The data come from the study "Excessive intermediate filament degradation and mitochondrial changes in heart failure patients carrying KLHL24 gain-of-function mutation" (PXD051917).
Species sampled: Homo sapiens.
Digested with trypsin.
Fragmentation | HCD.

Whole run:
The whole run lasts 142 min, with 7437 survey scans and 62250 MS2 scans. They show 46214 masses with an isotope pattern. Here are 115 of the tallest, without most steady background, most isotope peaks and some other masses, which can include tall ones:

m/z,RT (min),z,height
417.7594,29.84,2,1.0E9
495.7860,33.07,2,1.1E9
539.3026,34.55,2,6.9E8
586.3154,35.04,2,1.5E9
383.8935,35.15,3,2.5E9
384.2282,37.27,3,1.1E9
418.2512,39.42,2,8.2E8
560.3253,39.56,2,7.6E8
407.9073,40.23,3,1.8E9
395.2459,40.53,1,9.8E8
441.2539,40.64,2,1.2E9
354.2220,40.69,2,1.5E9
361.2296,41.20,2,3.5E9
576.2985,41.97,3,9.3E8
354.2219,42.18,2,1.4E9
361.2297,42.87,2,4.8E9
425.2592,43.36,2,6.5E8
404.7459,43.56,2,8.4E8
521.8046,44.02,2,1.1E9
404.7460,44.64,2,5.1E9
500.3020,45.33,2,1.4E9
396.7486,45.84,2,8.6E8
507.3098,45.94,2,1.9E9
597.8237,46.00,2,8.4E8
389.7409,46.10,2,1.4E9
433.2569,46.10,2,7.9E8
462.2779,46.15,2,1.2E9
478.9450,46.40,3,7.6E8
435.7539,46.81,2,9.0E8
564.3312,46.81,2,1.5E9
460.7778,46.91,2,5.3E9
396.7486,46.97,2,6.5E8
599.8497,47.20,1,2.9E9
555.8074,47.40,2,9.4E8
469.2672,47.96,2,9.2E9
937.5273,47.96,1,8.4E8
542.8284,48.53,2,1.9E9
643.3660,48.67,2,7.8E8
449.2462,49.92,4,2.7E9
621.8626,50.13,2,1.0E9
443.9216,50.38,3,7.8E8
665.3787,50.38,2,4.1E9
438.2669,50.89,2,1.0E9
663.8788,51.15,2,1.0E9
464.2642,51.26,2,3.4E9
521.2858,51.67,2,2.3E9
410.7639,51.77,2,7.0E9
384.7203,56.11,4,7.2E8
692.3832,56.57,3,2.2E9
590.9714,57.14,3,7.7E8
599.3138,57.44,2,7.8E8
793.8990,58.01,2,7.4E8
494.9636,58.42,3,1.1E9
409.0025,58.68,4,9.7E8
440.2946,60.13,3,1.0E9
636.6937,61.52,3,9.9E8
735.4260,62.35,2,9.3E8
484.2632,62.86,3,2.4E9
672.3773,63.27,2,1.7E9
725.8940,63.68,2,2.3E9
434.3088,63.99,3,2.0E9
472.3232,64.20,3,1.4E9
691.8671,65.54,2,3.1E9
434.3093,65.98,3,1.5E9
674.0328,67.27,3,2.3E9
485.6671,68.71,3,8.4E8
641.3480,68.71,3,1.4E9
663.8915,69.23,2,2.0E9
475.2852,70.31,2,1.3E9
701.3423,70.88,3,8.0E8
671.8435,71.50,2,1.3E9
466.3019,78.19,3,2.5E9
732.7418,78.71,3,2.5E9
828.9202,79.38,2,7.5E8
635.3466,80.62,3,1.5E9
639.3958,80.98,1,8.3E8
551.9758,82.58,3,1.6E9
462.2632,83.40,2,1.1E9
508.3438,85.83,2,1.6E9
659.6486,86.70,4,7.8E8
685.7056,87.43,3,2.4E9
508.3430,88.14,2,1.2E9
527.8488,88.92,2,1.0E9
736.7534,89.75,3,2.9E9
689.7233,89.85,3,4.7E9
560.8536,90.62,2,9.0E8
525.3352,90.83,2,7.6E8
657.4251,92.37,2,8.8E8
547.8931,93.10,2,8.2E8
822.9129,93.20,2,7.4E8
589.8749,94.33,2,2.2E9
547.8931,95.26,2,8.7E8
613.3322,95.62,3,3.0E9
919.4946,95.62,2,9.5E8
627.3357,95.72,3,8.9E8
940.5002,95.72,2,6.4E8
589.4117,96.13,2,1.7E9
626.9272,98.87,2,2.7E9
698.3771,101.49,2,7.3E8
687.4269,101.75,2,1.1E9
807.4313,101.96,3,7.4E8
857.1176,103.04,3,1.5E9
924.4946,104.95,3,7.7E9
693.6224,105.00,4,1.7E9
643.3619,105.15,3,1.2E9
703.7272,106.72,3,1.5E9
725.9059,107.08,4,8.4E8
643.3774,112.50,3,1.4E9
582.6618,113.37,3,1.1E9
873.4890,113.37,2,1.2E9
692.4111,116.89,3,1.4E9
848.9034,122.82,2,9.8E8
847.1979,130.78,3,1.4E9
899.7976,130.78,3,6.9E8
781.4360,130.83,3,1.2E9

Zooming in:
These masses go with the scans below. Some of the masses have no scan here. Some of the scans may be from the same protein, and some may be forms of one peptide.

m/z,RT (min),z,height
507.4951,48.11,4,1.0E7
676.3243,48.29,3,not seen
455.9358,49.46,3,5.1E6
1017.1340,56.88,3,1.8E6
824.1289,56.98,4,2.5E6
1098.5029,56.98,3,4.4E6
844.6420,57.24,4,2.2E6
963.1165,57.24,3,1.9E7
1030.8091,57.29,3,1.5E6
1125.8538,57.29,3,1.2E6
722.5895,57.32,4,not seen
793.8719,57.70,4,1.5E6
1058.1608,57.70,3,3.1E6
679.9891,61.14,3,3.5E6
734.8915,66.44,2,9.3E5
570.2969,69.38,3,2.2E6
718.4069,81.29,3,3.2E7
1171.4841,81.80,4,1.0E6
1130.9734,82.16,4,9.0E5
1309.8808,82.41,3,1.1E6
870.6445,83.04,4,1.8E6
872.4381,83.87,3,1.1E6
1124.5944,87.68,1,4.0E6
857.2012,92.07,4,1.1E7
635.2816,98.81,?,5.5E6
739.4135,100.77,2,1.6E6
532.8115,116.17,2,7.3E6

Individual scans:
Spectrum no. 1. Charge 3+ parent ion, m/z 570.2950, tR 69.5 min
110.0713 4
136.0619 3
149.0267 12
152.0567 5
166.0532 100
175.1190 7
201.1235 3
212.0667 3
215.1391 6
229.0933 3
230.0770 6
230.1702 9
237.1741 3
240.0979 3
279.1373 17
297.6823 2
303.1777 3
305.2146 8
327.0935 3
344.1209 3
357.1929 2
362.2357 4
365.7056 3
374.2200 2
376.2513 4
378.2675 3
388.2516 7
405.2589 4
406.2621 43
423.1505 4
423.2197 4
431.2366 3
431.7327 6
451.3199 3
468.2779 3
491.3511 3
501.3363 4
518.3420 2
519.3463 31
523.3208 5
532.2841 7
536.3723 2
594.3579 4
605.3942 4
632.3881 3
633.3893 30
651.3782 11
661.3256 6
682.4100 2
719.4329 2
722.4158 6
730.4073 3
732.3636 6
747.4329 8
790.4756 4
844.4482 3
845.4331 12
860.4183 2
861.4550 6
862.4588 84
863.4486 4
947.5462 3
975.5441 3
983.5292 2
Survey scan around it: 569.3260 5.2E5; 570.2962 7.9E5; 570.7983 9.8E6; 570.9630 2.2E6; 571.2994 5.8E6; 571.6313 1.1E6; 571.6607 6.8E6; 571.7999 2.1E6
Peak assignments: none
Hits: unknown

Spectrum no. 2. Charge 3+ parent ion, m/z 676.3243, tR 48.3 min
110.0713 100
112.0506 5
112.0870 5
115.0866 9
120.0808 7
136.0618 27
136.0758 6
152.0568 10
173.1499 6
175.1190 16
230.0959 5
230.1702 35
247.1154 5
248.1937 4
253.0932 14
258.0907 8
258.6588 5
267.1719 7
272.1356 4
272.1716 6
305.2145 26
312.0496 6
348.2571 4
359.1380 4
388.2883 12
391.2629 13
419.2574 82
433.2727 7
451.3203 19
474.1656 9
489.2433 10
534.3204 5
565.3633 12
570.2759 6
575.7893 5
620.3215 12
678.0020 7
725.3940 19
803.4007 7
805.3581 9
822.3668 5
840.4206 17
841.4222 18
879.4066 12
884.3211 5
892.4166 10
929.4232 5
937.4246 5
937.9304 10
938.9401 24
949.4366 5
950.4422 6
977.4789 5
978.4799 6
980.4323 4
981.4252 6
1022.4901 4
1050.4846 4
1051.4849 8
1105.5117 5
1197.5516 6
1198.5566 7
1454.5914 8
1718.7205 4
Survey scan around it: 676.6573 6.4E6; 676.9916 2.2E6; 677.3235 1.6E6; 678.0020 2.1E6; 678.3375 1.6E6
Peak assignments: 451.3203 = y1+ +K(+304.21); 565.3633 = y2+ +N; 725.3940 = y3+ +C(+57.02); 840.4206 = y4+ +D; 977.4789 = y5+ +H; 489.2433 = y5++; 419.2574 = b1+ +(+304.21)-N; 892.4166 = b5+; 949.4366 = b6+ +G; 1050.4846 = b7+ +T; 391.2629 = a1+; 1022.4901 = a7+; 359.1380 = PC(+57.02)T internal; 474.1656 = PC(+57.02)TD internal; 110.0713 = imm(H); 305.2145 = cleaved tag; 841.4222 = y4+ iso1; 950.4422 = b6+ iso1
Hits:
1) (+304.21)-NPC(+57.02)TDGTHDC(+57.02)NK(+304.21) - 99%

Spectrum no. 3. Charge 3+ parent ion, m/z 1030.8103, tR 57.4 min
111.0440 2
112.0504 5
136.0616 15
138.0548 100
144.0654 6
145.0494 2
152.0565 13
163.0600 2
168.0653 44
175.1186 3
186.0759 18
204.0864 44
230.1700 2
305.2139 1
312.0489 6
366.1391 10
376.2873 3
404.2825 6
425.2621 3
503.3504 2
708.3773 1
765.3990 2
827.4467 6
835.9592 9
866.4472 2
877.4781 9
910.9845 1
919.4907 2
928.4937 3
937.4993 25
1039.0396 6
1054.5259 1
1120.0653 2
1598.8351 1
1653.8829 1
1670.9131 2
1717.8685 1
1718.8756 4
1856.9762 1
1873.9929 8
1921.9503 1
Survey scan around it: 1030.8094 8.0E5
Peak assignments: 175.1186 = y1+ +R; 425.2621 = y3+ +HL; 708.3773 = y6+ +PGE; 765.3990 = y7+ +G; 866.4472 = y8+ +T; 1054.5259 = y10+ +ST; 404.2825 = b1+ +(+304.21)-V; 503.3504 = b2+ +V; 376.2873 = a1+; 138.0548 = oxonium HexNAc fragment; 144.0654 = oxonium HexNAc fragment; 168.0653 = oxonium HexNAc-2H2O; 186.0759 = oxonium HexNAc-H2O; 204.0864 = oxonium HexNAc; 366.1391 = oxonium HexHexNAc; 835.9592 = Y0++; 937.4993 = Y1++; 1039.0396 = Y2++; 1120.0653 = Y3++; 1670.9131 = Y0+; 1873.9929 = Y1+; 305.2139 = cleaved tag
Hits:
1) (+304.21)-VVN(+1419.50)STTGPGEHLR - 90%

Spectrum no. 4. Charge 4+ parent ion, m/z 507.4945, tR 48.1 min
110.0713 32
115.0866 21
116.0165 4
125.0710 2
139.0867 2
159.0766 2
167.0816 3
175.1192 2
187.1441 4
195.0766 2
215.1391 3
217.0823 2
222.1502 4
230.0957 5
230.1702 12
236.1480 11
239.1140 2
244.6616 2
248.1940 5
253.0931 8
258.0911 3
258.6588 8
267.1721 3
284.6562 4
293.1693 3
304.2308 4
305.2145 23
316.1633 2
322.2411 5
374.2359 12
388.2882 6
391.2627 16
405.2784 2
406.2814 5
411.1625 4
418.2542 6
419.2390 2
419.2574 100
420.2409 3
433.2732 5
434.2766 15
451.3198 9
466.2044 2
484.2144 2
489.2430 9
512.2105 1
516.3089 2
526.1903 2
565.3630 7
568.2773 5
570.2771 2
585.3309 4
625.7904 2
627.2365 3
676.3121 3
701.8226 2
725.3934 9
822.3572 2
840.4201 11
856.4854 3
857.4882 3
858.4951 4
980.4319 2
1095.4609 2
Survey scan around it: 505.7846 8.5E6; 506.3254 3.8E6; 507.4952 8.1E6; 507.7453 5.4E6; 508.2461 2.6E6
Same neutral mass as scan 2, in a different charge state and at about the same time. Recurring here: that scan's b1+, y1+, y2+, y3+, y4+ and y5++.
Peak assignments: 451.3198 = y1+ +K(+304.21); 565.3630 = y2+ +N; 725.3934 = y3+ +C(+57.02); 840.4201 = y4+ +D; 489.2430 = y5++ +H; 568.2773 = y7++ +GT; 625.7904 = y8++ +D; 676.3121 = y9++ +T; 419.2574 = b1+ +(+304.21)-N; 516.3089 = b2+ +P; 391.2627 = a1+; 159.0766 = GT internal; 217.0823 = TD internal; 230.0957 = PC(+57.02)-CO internal; 239.1140 = TH internal; 253.0931 = HD internal; 258.0911 = PC(+57.02) internal; 411.1625 = DGTH internal; 110.0713 = imm(H); 305.2145 = cleaved tag
Hits:
1) (+304.21)-NPC(+57.02)TDGTHDC(+57.02)NK(+304.21) - 99%

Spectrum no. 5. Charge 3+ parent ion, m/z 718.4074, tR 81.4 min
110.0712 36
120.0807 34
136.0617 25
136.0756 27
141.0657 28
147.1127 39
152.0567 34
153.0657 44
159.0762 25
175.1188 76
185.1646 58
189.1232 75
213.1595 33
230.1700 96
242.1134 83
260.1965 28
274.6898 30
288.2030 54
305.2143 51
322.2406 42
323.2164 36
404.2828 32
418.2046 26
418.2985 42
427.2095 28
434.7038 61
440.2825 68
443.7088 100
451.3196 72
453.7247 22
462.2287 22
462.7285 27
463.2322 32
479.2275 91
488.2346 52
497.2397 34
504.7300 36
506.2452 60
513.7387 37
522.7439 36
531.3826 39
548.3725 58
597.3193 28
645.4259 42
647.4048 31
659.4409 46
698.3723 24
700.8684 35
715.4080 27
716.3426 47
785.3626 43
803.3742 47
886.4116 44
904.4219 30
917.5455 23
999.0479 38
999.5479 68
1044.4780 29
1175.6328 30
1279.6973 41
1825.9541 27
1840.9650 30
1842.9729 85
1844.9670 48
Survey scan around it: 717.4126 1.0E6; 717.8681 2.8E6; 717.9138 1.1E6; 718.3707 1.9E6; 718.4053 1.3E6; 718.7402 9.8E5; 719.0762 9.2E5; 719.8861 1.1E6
Peak assignments: 175.1188 = y1+ +R; 288.2030 = y2+ +L; 715.4080 = y6+; 404.2828 = b1+ +(+304.21)-V; 698.3723 = y6-NH3+; 305.2143 = cleaved tag
Hits:
1) (+304.21)-VTEENK(+304.21)ELANELR - 90%

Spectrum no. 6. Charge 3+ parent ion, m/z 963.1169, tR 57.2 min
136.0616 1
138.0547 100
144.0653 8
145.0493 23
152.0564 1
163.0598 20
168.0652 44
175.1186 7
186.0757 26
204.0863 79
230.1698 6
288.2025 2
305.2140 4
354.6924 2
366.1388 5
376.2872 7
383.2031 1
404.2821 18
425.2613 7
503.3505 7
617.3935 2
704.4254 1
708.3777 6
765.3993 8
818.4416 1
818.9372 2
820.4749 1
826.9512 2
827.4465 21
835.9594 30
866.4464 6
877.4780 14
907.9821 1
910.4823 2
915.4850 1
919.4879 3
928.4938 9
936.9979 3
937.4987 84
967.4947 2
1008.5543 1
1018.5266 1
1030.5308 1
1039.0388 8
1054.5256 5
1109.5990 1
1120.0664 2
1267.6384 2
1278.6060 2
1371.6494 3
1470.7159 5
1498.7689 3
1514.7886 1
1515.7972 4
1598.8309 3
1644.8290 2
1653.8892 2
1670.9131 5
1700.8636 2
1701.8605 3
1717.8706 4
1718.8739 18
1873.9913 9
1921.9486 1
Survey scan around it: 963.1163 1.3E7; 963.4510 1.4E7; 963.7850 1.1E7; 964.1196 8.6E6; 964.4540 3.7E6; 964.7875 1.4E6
Peak assignments: 175.1186 = y1+ +R; 288.2025 = y2+ +L; 425.2613 = y3+ +H; 708.3777 = y6+ +PGE; 354.6924 = y6++; 765.3993 = y7+ +G; 383.2031 = y7++; 866.4464 = y8+ +T; 967.4947 = y9+ +T; 1054.5256 = y10+ +S; 1267.6384 = y12+ +VN; 404.2821 = b1+ +(+304.21)-V; 503.3505 = b2+ +V; 617.3935 = b3+ +N; 704.4254 = b4+ +S; 376.2872 = a1+; 138.0547 = oxonium HexNAc fragment; 144.0653 = oxonium HexNAc fragment; 168.0652 = oxonium HexNAc-2H2O; 186.0757 = oxonium HexNAc-H2O; 204.0863 = oxonium HexNAc; 366.1388 = oxonium HexHexNAc; 835.9594 = Y0++; 937.4987 = Y1++; 1039.0388 = Y2++; 1120.0664 = Y3++; 1670.9131 = Y0+; 1873.9913 = Y1+; 305.2140 = cleaved tag
Hits:
1) (+304.21)-VVN(+1216.42)STTGPGEHLR - 90%

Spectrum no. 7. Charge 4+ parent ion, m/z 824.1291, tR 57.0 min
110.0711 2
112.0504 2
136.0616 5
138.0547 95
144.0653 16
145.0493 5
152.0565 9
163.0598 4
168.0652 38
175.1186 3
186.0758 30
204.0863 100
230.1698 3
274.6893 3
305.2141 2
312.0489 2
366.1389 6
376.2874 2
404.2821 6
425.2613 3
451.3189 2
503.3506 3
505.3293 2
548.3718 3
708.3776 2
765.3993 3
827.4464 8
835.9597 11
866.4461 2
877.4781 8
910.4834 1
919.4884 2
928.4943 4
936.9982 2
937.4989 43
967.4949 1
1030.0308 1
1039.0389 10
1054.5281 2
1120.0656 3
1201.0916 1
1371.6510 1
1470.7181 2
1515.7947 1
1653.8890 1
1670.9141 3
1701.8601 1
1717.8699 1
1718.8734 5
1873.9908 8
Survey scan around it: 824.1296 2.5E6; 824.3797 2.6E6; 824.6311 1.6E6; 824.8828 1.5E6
Peak assignments: 175.1186 = y1+ +R; 425.2613 = y3+ +HL; 708.3776 = y6+ +PGE; 765.3993 = y7+ +G; 866.4461 = y8+ +T; 967.4949 = y9+ +T; 1054.5281 = y10+ +S; 404.2821 = b1+ +(+304.21)-V; 503.3506 = b2+ +V; 376.2874 = a1+; 138.0547 = oxonium HexNAc fragment; 144.0653 = oxonium HexNAc fragment; 168.0652 = oxonium HexNAc-2H2O; 186.0758 = oxonium HexNAc-H2O; 204.0863 = oxonium HexNAc; 366.1389 = oxonium HexHexNAc; 835.9597 = Y0++; 937.4989 = Y1++; 1039.0389 = Y2++; 1120.0656 = Y3++; 1201.0916 = Y4++; 1670.9141 = Y0+; 1873.9908 = Y1+; 110.0711 = imm(H); 305.2141 = cleaved tag
Hits:
1) (+304.21)-VVN(+1622.58)STTGPGEHLR - 90%

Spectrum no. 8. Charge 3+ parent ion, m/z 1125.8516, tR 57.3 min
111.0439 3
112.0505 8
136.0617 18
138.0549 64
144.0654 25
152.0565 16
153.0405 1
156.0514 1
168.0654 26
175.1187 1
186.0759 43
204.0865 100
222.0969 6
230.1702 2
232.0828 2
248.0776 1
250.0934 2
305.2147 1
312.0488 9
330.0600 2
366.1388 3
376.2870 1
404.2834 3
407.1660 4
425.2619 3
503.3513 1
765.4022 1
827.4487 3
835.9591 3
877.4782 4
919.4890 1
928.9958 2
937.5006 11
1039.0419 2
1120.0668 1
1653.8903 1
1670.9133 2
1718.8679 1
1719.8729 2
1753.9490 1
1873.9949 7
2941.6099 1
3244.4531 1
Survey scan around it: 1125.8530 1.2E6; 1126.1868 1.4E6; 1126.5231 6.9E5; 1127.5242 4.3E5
Peak assignments: 175.1187 = y1+ +R; 425.2619 = y3+ +HL; 765.4022 = y7+; 404.2834 = b1+ +(+304.21)-V; 503.3513 = b2+ +V; 376.2870 = a1+; 138.0549 = oxonium HexNAc fragment; 144.0654 = oxonium HexNAc fragment; 168.0654 = oxonium HexNAc-2H2O; 186.0759 = oxonium HexNAc-H2O; 204.0865 = oxonium HexNAc; 366.1388 = oxonium HexHexNAc; 835.9591 = Y0++; 937.5006 = Y1++; 1039.0419 = Y2++; 1120.0668 = Y3++; 1670.9133 = Y0+; 1873.9949 = Y1+; 305.2147 = cleaved tag
Hits:
1) (+304.21)-VVN(+1704.63)STTGPGEHLR - 90%

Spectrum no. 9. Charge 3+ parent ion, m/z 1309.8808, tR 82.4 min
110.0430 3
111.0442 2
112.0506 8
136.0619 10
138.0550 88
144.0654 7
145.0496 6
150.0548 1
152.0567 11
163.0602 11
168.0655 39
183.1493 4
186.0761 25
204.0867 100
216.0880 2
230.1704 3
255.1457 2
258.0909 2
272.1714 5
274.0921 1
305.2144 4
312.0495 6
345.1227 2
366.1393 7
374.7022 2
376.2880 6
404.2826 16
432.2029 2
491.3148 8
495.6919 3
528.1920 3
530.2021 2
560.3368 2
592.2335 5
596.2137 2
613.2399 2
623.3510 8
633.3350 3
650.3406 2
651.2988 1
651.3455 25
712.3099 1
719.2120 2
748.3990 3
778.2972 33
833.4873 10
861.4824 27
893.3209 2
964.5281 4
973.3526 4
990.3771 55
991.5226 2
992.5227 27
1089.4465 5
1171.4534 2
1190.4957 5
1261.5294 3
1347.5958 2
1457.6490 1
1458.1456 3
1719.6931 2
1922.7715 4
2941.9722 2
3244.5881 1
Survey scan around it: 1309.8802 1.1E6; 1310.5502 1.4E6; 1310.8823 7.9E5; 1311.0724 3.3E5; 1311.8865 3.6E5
Peak assignments: none
Hits: unassigned

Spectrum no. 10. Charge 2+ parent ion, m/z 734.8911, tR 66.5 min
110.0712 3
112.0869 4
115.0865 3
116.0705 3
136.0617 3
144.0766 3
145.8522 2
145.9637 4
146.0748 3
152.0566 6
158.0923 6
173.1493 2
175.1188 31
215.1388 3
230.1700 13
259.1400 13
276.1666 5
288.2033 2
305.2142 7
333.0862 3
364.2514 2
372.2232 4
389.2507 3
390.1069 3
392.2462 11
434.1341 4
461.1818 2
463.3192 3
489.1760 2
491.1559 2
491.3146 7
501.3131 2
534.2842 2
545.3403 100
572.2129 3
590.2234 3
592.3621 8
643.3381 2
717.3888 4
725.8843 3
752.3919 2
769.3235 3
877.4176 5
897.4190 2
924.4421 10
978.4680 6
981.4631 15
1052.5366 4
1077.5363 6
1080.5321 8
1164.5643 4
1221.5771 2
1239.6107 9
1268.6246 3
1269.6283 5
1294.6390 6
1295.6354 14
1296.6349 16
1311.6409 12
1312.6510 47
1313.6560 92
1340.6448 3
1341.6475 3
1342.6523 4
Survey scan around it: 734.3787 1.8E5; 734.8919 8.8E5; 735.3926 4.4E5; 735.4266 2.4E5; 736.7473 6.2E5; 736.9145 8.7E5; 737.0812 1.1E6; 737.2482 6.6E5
Peak assignments: 175.1188 = y1+ +R; 276.1666 = y2+ +T; 389.2507 = y3+ +I; 545.3403 = y5+ +GV; 717.3888 = y7+ +GD; 877.4176 = y8+ +C(+57.02); 978.4680 = y9+ +T; 1077.5363 = y10+ +V; 392.2462 = b1+ +(+304.21)-S; 491.3146 = b2+ +V; 592.3621 = b3+ +T; 752.3919 = b4+ +C(+57.02); 924.4421 = b6+ +GD; 981.4631 = b7+ +G; 1080.5321 = b8+ +V; 158.0923 = y1-NH3+; 259.1400 = y2-NH3+; 372.2232 = y3-NH3+; 643.3381 = y6-NH3+; 364.2514 = a1+; 463.3192 = a2+; 1052.5366 = a8+; 725.8843 = precursor-H2O++; 215.1388 = IT internal; 333.0862 = C(+57.02)GD internal; 390.1069 = C(+57.02)GDG internal; 434.1341 = TC(+57.02)GD internal; 112.0869 = imm(R-NH3); 305.2142 = cleaved tag
Hits:
1) (+304.21)-SVTC(+57.02)GDGVITR - 99%

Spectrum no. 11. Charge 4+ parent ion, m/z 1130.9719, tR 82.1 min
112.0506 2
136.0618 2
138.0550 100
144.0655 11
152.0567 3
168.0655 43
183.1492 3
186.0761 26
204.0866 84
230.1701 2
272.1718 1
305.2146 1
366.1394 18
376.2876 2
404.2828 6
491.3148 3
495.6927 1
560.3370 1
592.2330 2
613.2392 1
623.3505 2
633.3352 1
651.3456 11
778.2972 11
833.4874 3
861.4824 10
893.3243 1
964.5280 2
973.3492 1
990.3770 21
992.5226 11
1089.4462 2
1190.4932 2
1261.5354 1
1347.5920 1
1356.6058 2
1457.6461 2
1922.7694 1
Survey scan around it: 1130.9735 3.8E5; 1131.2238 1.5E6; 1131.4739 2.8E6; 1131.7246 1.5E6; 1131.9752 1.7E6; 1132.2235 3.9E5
Peak assignments: none
Hits: unknown

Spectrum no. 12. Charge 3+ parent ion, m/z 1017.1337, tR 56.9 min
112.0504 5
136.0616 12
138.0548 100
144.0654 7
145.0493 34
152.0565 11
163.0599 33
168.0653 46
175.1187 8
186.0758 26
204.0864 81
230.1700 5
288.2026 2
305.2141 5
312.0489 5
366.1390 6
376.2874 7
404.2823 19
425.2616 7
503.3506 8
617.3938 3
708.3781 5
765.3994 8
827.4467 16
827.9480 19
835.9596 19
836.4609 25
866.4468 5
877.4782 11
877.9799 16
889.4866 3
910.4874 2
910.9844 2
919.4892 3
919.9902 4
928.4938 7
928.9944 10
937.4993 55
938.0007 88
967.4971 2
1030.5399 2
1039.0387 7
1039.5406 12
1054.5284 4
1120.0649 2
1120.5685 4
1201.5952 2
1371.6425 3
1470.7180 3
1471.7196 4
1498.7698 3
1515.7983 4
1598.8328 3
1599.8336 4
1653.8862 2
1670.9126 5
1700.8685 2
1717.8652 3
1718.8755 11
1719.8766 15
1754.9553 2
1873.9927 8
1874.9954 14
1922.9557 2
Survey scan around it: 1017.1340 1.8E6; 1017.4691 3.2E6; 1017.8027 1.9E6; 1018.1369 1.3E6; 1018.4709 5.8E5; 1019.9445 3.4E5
Peak assignments: 175.1187 = y1+ +R; 288.2026 = y2+ +L; 425.2616 = y3+ +H; 708.3781 = y6+ +PGE; 765.3994 = y7+ +G; 866.4468 = y8+ +T; 967.4971 = y9+ +T; 1054.5284 = y10+ +S; 404.2823 = b1+ +(+304.21)-V; 503.3506 = b2+ +V; 617.3938 = b3+ +N; 889.4866 = b6-NH3+; 376.2874 = a1+; 138.0548 = oxonium HexNAc fragment; 144.0654 = oxonium HexNAc fragment; 168.0653 = oxonium HexNAc-2H2O; 186.0758 = oxonium HexNAc-H2O; 204.0864 = oxonium HexNAc; 366.1390 = oxonium HexHexNAc; 835.9596 = Y0++; 937.4993 = Y1++; 1039.0387 = Y2++; 1120.0649 = Y3++; 1670.9126 = Y0+; 1873.9927 = Y1+; 305.2141 = cleaved tag; 836.4609 = Y0++ iso1; 938.0007 = Y1++ iso1; 1039.5406 = Y2++ iso1; 1120.5685 = Y3++ iso1; 1874.9954 = Y1+ iso1
Hits:
1) (+304.21)-VVN(+1378.48)STTGPGEHLR - 90%

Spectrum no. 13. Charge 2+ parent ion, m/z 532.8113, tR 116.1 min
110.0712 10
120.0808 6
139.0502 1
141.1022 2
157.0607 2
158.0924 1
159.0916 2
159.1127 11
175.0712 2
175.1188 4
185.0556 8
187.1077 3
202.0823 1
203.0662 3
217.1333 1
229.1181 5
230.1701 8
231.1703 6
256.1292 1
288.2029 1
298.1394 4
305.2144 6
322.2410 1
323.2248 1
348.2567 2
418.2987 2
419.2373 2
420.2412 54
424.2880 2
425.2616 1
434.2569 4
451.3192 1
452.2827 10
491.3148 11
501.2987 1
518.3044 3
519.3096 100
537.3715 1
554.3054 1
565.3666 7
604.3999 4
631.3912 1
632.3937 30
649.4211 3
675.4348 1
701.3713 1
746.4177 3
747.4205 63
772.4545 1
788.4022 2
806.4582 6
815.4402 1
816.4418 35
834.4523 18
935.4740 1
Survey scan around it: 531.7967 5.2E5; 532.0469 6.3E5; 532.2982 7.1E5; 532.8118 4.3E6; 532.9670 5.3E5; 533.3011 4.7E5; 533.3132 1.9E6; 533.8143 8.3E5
Peak assignments: 231.1703 = y2+ +VL; 420.2412 = b1+ +(+304.21)-D; 519.3096 = b2+ +V; 632.3937 = b3+ +L; 747.4205 = b4+ +D; 834.4523 = b5+ +S; 501.2987 = b2-H2O+; 816.4418 = b5-H2O+; 491.3148 = a2+; 604.3999 = a3+; 806.4582 = a5+; 159.1127 = SV-CO internal; 175.0712 = DS-CO internal; 185.0556 = DS-H2O internal; 187.1077 = SV internal; 203.0662 = DS internal; 229.1181 = LD internal; 305.2144 = cleaved tag
Hits:
1) (+304.21)-DVLDSVL - 85%
Probable co-eluting peptide: (+304.21)-FLPFSFEHIR, charge 3, m/z 532.97; its peaks: 175.1188 = y1+; 288.2029 = y2+; 425.2616 = y3+; 554.3054 = y4+; 565.3666 = b2+; 701.3713 = y5+; 788.4022 = y6+; 935.4740 = y7+

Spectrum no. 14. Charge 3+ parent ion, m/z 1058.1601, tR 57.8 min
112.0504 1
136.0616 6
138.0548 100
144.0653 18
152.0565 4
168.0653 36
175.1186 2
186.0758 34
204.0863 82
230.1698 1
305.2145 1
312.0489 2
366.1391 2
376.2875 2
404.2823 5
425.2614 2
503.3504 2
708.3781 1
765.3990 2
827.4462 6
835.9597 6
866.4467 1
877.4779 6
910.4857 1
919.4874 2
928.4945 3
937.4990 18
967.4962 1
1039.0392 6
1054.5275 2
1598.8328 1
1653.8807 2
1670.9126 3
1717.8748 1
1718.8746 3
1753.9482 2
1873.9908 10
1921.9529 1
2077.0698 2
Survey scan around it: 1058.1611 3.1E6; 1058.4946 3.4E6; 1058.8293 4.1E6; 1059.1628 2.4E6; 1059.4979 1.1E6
Peak assignments: 175.1186 = y1+ +R; 425.2614 = y3+ +HL; 708.3781 = y6+ +PGE; 765.3990 = y7+ +G; 866.4467 = y8+ +T; 967.4962 = y9+ +T; 1054.5275 = y10+ +S; 404.2823 = b1+ +(+304.21)-V; 503.3504 = b2+ +V; 376.2875 = a1+; 138.0548 = oxonium HexNAc fragment; 144.0653 = oxonium HexNAc fragment; 168.0653 = oxonium HexNAc-2H2O; 186.0758 = oxonium HexNAc-H2O; 204.0863 = oxonium HexNAc; 366.1391 = oxonium HexHexNAc; 835.9597 = Y0++; 937.4990 = Y1++; 1039.0392 = Y2++; 1670.9126 = Y0+; 1873.9908 = Y1+; 2077.0698 = Y2+; 305.2145 = cleaved tag
Hits:
1) (+304.21)-VVN(+1501.56)STTGPGEHLR - 90%

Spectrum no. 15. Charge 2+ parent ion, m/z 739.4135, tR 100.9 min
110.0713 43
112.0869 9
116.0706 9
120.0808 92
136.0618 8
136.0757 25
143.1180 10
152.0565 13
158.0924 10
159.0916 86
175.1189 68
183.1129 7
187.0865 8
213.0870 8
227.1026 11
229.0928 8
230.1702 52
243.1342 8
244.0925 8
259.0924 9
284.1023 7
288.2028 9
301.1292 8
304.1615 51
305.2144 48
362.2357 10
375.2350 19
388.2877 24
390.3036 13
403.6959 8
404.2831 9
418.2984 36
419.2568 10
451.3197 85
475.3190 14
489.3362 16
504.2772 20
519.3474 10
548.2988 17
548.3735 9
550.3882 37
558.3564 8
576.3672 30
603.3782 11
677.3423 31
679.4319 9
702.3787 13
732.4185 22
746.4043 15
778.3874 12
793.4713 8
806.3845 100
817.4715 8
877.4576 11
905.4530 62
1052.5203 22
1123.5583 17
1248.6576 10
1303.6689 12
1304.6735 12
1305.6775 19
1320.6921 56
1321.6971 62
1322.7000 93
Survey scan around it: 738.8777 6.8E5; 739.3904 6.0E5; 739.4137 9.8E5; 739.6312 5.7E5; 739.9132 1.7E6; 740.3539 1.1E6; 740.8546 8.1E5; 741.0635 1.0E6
Peak assignments: 175.1189 = y1+ +R; 288.2028 = y2+ +L; 375.2350 = y3+ +S; 504.2772 = y4+ +E; 746.4043 = y6+ +IE; 362.2357 = b1+ +(+304.21)-G; 475.3190 = b2+ +L; 603.3782 = b3+ +Q; 732.4185 = b4+ +E; 158.0924 = y1-NH3+; 112.0869 = imm(R-NH3); 305.2144 = cleaved tag
Hits:
1) (+304.21)-GLQEIEESLR - 90%
Probable co-eluting peptide: (+304.21)-NEEEVFAWNNEVK(+304.21), charge 3, m/z 739.39; its peaks: 451.3197 = y1+; 548.2988 = b2+; 550.3882 = y2+; 677.3423 = b3+; 679.4319 = y3+; 793.4713 = y4+; 806.3845 = b4+; 905.4530 = b5+; 1052.5203 = b6+; 1123.5583 = b7+

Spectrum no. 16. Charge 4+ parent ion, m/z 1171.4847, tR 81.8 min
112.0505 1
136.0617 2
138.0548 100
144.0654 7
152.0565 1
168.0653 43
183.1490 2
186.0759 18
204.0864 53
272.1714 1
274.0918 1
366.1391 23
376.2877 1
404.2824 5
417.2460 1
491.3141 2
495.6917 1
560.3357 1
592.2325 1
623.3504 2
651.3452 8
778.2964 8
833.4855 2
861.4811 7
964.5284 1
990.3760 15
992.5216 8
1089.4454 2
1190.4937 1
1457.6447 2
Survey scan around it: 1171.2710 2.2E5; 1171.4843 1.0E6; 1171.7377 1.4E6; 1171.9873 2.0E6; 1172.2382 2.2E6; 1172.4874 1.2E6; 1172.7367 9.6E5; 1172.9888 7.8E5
Peak assignments: none
Hits: not identified

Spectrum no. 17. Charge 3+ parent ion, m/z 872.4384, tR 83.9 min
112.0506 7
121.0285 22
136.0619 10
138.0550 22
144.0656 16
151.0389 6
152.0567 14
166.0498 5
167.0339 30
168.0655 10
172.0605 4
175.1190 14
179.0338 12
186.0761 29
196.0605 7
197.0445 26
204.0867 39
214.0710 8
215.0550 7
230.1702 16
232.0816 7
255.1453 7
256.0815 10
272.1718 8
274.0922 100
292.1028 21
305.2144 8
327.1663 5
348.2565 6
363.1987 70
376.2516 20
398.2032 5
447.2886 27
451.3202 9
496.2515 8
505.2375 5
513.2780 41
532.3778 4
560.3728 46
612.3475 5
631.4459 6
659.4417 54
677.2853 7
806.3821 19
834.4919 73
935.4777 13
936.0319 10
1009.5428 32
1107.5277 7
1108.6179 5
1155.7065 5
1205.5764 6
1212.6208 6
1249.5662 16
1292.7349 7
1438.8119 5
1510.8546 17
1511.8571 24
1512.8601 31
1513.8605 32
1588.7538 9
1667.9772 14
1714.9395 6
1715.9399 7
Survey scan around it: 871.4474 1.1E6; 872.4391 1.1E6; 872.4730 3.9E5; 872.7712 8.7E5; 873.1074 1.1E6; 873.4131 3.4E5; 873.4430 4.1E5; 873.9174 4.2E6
Peak assignments: 175.1190 = y1+ +R; 272.1718 = y2+ +P; 513.2780 = y5+ +PGS; 612.3475 = y6+ +V; 1009.5428 = y10+; 1108.6179 = y11+ +V; 1292.7349 = y13+ +AL; 376.2516 = b1+ +(+304.21)-A; 447.2886 = b2+ +A; 560.3728 = b3+ +L; 659.4417 = b4+ +V; 1155.7065 = b9+; 255.1453 = y2-NH3+; 496.2515 = y5-NH3+; 348.2565 = a1+; 532.3778 = a3+; 631.4459 = a4+; 138.0550 = oxonium HexNAc fragment; 144.0656 = oxonium HexNAc fragment; 168.0655 = oxonium HexNAc-2H2O; 186.0761 = oxonium HexNAc-H2O; 204.0867 = oxonium HexNAc; 274.0922 = oxonium NeuAc-H2O; 292.1028 = oxonium NeuAc; 834.4919 = Y0++; 936.0319 = Y1++; 1667.9772 = Y0+; 327.1663 = PTQ internal; 398.2032 = PTQA internal; 305.2144 = cleaved tag
Hits:
1) (+304.21)-AALVPTQAVPGSPR with O-linked sugar of composition HexNAc1Hex1NeuAc2 (+947.323 Da); the site is not settled - 90%

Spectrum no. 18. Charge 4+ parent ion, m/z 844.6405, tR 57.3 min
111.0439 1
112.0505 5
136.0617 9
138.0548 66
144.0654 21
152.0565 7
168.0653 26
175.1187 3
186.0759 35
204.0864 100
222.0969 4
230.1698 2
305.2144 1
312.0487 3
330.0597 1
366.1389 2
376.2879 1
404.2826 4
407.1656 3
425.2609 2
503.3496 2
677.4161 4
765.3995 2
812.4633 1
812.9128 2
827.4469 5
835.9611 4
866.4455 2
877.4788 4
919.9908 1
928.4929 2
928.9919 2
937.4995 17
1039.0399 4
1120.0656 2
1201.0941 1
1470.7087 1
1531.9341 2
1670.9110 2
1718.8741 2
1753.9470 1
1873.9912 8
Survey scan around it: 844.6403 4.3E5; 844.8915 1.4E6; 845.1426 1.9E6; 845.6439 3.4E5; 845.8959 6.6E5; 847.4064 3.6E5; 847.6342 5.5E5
Peak assignments: 175.1187 = y1+ +R; 425.2609 = y3+ +HL; 765.3995 = y7+; 866.4455 = y8+ +T; 404.2826 = b1+ +(+304.21)-V; 503.3496 = b2+ +V; 376.2879 = a1+; 138.0548 = oxonium HexNAc fragment; 144.0654 = oxonium HexNAc fragment; 168.0653 = oxonium HexNAc-2H2O; 186.0759 = oxonium HexNAc-H2O; 204.0864 = oxonium HexNAc; 366.1389 = oxonium HexHexNAc; 835.9611 = Y0++; 937.4995 = Y1++; 1039.0399 = Y2++; 1120.0656 = Y3++; 1201.0941 = Y4++; 1670.9110 = Y0+; 1873.9912 = Y1+; 305.2144 = cleaved tag
Hits:
1) (+304.21)-VVN(+1704.63)STTGPGEHLR - 90%

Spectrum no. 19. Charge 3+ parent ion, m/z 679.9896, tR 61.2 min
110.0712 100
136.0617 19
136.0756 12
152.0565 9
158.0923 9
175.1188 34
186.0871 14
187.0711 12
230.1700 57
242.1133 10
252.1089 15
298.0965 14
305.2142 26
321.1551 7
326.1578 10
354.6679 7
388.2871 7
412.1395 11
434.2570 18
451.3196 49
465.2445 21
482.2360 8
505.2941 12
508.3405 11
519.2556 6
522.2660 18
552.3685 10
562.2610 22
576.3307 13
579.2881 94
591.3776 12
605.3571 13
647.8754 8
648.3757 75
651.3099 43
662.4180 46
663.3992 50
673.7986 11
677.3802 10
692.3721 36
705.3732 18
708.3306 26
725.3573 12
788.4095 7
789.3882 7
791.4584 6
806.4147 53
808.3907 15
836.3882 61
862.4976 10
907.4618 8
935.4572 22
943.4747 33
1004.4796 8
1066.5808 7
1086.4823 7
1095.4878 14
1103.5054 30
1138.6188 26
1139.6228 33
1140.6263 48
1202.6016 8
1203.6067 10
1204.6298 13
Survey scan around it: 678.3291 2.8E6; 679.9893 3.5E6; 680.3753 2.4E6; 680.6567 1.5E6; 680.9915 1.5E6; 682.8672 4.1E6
Peak assignments: 175.1188 = y1+ +R; 482.2360 = y4+ +GSY; 579.2881 = y5+ +P; 692.3721 = y6+ +L; 806.4147 = y7+ +N; 943.4747 = y8+ +H; 1103.5054 = y9+ +C(+57.02); 465.2445 = b1+ +(+304.21)-C(+57.02); 522.2660 = b2+ +G; 651.3099 = b3+ +E; 708.3306 = b4+ +G; 836.3882 = b5+ +Q; 935.4572 = b6+ +V; 1095.4878 = b7+ +C(+57.02); 673.7986 = b9++ +HN; 158.0923 = y1-NH3+; 321.1551 = y2-NH3+; 562.2610 = y5-NH3+; 788.4095 = y7-H2O+; 789.3882 = y7-NH3+; 1086.4823 = y9-NH3+; 808.3907 = a5+; 907.4618 = a6+; 186.0871 = GQ internal; 187.0711 = GE internal; 242.1133 = PGS internal; 252.1089 = HN internal; 298.0965 = C(+57.02)H internal; 412.1395 = C(+57.02)HN internal; 110.0712 = imm(H); 136.0756 = imm(Y); 305.2142 = cleaved tag
Hits:
1) (+304.21)-C(+57.02)GEGQVC(+57.02)HNLPGSYR - 99%

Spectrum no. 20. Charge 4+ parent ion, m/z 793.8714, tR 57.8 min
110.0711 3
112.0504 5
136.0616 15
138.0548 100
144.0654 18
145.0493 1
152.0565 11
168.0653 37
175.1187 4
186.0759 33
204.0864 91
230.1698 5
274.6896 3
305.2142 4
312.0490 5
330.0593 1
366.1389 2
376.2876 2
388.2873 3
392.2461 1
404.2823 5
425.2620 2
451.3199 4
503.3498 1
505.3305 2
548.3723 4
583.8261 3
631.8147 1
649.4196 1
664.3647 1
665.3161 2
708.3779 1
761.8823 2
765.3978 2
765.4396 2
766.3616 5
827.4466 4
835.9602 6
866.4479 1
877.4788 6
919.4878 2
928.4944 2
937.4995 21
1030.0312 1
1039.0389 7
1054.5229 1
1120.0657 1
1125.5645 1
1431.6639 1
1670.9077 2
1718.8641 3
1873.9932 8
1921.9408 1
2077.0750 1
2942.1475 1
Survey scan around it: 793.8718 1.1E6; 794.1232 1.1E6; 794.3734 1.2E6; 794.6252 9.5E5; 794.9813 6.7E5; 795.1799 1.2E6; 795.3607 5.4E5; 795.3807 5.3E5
Peak assignments: 175.1187 = y1+ +R; 425.2620 = y3+ +HL; 708.3779 = y6+ +PGE; 765.3978 = y7+ +G; 866.4479 = y8+ +T; 1054.5229 = y10+ +ST; 404.2823 = b1+ +(+304.21)-V; 503.3498 = b2+ +V; 376.2876 = a1+; 138.0548 = oxonium HexNAc fragment; 144.0654 = oxonium HexNAc fragment; 168.0653 = oxonium HexNAc-2H2O; 186.0759 = oxonium HexNAc-H2O; 204.0864 = oxonium HexNAc; 366.1389 = oxonium HexHexNAc; 835.9602 = Y0++; 937.4995 = Y1++; 1039.0389 = Y2++; 1120.0657 = Y3++; 1670.9077 = Y0+; 1873.9932 = Y1+; 2077.0750 = Y2+; 110.0711 = imm(H); 305.2142 = cleaved tag
Hits:
1) (+304.21)-VVN(+1501.56)STTGPGEHLR - 90%

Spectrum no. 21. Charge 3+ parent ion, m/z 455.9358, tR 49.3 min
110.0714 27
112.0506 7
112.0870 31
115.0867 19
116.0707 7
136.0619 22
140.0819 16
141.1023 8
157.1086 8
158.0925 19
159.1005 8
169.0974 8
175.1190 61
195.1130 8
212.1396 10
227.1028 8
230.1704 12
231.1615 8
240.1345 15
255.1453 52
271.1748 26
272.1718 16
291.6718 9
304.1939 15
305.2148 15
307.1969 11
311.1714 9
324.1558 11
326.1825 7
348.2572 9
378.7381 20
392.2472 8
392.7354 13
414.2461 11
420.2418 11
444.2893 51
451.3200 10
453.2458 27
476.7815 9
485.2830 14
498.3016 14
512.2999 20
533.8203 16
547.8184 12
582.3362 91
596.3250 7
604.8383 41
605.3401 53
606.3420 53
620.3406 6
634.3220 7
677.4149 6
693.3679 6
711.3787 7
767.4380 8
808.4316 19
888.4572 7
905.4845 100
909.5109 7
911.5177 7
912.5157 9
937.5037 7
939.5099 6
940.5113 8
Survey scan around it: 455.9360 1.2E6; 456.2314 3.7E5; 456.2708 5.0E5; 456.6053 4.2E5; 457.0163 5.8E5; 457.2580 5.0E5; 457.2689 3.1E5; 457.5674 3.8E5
Peak assignments: 175.1190 = y1+ +R; 272.1718 = y2+ +P; 414.2461 = y4+ +AA; 485.2830 = y5+ +A; 582.3362 = y6+ +P; 291.6718 = y6++; 711.3787 = y7+ +E; 808.4316 = y8+ +P; 905.4845 = y9+ +P; 453.2458 = y9++; 231.1615 = b1++ +(+304.21)-R; 392.7354 = b4++ +PPE; 476.7815 = b6++ +PA; 512.2999 = b7++ +A; 547.8184 = b8++ +A; 157.1086 = y1-H2O+; 158.0925 = y1-NH3+; 255.1453 = y2-NH3+; 326.1825 = y3-NH3+; 693.3679 = y7-H2O+; 888.4572 = y9-NH3+; 271.1748 = b2-NH3++; 767.4380 = b4-NH3+; 141.1023 = PA-CO internal; 169.0974 = PA internal; 195.1130 = PP internal; 227.1028 = PE internal; 240.1345 = PAA internal; 311.1714 = PAAA internal; 324.1558 = PPE internal; 112.0870 = imm(R-NH3); 305.2148 = cleaved tag
Hits:
1) (+304.21)-RPPEPAAAPR - 99%

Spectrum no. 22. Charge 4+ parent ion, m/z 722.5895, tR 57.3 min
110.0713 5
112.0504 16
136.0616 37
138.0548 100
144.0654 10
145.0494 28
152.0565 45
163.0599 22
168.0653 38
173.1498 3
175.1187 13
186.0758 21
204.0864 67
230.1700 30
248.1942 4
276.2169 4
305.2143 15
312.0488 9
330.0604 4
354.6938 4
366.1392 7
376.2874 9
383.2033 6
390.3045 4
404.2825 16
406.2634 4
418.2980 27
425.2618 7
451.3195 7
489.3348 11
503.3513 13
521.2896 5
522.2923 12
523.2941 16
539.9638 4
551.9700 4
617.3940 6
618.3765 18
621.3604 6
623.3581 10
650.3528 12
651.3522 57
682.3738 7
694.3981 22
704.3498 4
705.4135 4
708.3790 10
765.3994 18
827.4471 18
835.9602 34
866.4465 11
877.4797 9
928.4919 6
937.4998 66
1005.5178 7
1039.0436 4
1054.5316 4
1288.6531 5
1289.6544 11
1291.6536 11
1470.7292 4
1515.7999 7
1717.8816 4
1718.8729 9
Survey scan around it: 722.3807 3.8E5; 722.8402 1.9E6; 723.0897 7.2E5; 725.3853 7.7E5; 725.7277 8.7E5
Peak assignments: 175.1187 = y1+ +R; 425.2618 = y3+ +HL; 708.3790 = y6+ +PGE; 354.6938 = y6++; 765.3994 = y7+ +G; 383.2033 = y7++; 866.4465 = y8+ +T; 1054.5316 = y10+ +ST; 404.2825 = b1+ +(+304.21)-V; 503.3513 = b2+ +V; 617.3940 = b3+ +N; 376.2874 = a1+; 138.0548 = oxonium HexNAc fragment; 144.0654 = oxonium HexNAc fragment; 168.0653 = oxonium HexNAc-2H2O; 186.0758 = oxonium HexNAc-H2O; 204.0864 = oxonium HexNAc; 366.1392 = oxonium HexHexNAc; 835.9602 = Y0++; 937.4998 = Y1++; 1039.0436 = Y2++; 110.0713 = imm(H); 305.2143 = cleaved tag
Hits:
1) (+304.21)-VVN(+1216.42)STTGPGEHLR - 90%

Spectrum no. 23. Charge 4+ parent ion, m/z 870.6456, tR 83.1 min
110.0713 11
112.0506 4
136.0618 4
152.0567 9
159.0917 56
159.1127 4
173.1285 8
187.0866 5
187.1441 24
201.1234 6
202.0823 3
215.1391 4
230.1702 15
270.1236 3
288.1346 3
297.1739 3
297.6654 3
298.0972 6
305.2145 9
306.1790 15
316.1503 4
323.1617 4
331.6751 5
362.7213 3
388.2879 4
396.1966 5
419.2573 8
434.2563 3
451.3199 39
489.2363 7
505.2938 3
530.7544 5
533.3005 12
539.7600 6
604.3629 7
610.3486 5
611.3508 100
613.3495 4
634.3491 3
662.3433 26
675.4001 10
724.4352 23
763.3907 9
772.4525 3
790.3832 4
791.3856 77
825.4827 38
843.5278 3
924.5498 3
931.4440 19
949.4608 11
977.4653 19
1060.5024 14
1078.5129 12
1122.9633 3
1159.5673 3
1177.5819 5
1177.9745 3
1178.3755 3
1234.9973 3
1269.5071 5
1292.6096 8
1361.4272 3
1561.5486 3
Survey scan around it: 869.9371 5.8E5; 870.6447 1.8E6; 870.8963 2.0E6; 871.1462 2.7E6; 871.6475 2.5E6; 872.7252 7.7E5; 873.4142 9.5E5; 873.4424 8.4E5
Peak assignments: 451.3199 = y1+ +K(+304.21); 611.3508 = y2+ +C(+57.02); 306.1790 = y2++; 724.4352 = y3+ +I; 362.7213 = y3++; 825.4827 = y4+ +T; 924.5498 = y5+ +V; 419.2573 = b1+ +(+304.21)-N; 533.3005 = b2+ +N; 662.3433 = b3+ +E; 791.3856 = b4+ +E; 977.4653 = b5+ +W; 1078.5129 = b6+ +T; 1177.5819 = b7+ +V; 1292.6096 = b8+ +D; 1177.9745 = b16++; 1234.9973 = b17++ +N; 297.6654 = y2-NH3++; 1060.5024 = b6-H2O+; 1159.5673 = b7-H2O+; 1269.5071 = b18-H2O++; 634.3491 = a3+; 763.3907 = a4+; 173.1285 = TV-CO internal; 187.1441 = TI-CO internal; 201.1234 = TV internal; 202.0823 = NS internal; 215.1391 = TI internal; 270.1236 = WT-H2O internal; 288.1346 = WT internal; 298.0972 = C(+57.02)H internal; 316.1503 = TVD internal; 110.0713 = imm(H); 159.0917 = imm(W); 305.2145 = cleaved tag
Hits:
1) (+304.21)-NNEEWTVDSC(+57.02)TEC(+57.02)HC(+57.02)QNSVTIC(+57.02)K(+304.21) - 99%

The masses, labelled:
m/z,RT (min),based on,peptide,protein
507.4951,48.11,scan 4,(+304.21)-NPC(+57.02)TDGTHDC(+57.02)NK(+304.21),THBS1
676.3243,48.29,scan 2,(+304.21)-NPC(+57.02)TDGTHDC(+57.02)NK(+304.21),THBS1
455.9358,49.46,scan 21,(+304.21)-RPPEPAAAPR,FBLN2
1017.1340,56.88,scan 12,(+304.21)-VVN(+1378.48)STTGPGEHLR,THBS1
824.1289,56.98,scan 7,(+304.21)-VVN(+1622.58)STTGPGEHLR,THBS1
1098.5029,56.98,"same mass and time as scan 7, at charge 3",(+304.21)-VVN(+1622.58)STTGPGEHLR,THBS1
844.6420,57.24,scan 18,(+304.21)-VVN(+1704.63)STTGPGEHLR,THBS1
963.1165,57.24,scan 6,(+304.21)-VVN(+1216.42)STTGPGEHLR,THBS1
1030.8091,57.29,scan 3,(+304.21)-VVN(+1419.50)STTGPGEHLR,THBS1
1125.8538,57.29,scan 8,(+304.21)-VVN(+1704.63)STTGPGEHLR,THBS1
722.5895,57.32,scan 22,(+304.21)-VVN(+1216.42)STTGPGEHLR,THBS1
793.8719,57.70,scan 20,(+304.21)-VVN(+1501.56)STTGPGEHLR,THBS1
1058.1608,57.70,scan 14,(+304.21)-VVN(+1501.56)STTGPGEHLR,THBS1
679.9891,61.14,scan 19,(+304.21)-C(+57.02)GEGQVC(+57.02)HNLPGSYR,FBLN2
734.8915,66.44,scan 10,(+304.21)-SVTC(+57.02)GDGVITR,THBS1
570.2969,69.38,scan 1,unknown,-
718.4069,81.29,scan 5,(+304.21)-VTEENK(+304.21)ELANELR,THBS1
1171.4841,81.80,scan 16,unknown,-
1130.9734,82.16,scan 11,unknown,-
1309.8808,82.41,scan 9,unknown,-
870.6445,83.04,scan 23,(+304.21)-NNEEWTVDSC(+57.02)TEC(+57.02)HC(+57.02)QNSVTIC(+57.02)K(+304.21),THBS1
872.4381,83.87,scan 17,"(+304.21)-AALVPTQAVPGSPR, carrying O-linked sugar of composition HexNAc1Hex1NeuAc2 (+947.323 Da) at an undetermined site",FBLN2
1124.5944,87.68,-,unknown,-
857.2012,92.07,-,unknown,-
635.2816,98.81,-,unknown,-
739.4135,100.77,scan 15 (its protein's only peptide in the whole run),(+304.21)-GLQEIEESLR,MITD1 (rests on one peptide)
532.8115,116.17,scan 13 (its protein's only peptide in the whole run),(+304.21)-DVLDSVL,DCD (rests on one peptide)

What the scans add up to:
- Scans 2, 3, 4, 5, 6, 7, 8, 10, 12, 14, 18, 20, 22 and 23: 5 peptides of Thrombospondin-1 (THBS1, P07996). These scans cover residues 301-313, 327-349, 448-458, 648-659 and 1065-1077 of its 1170 residues.
- Scans 17, 19 and 21: 3 peptides of Fibulin-2 (FBLN2, P98095). These scans cover residues 365-378, 566-575 and 869-883 of its 1184 residues.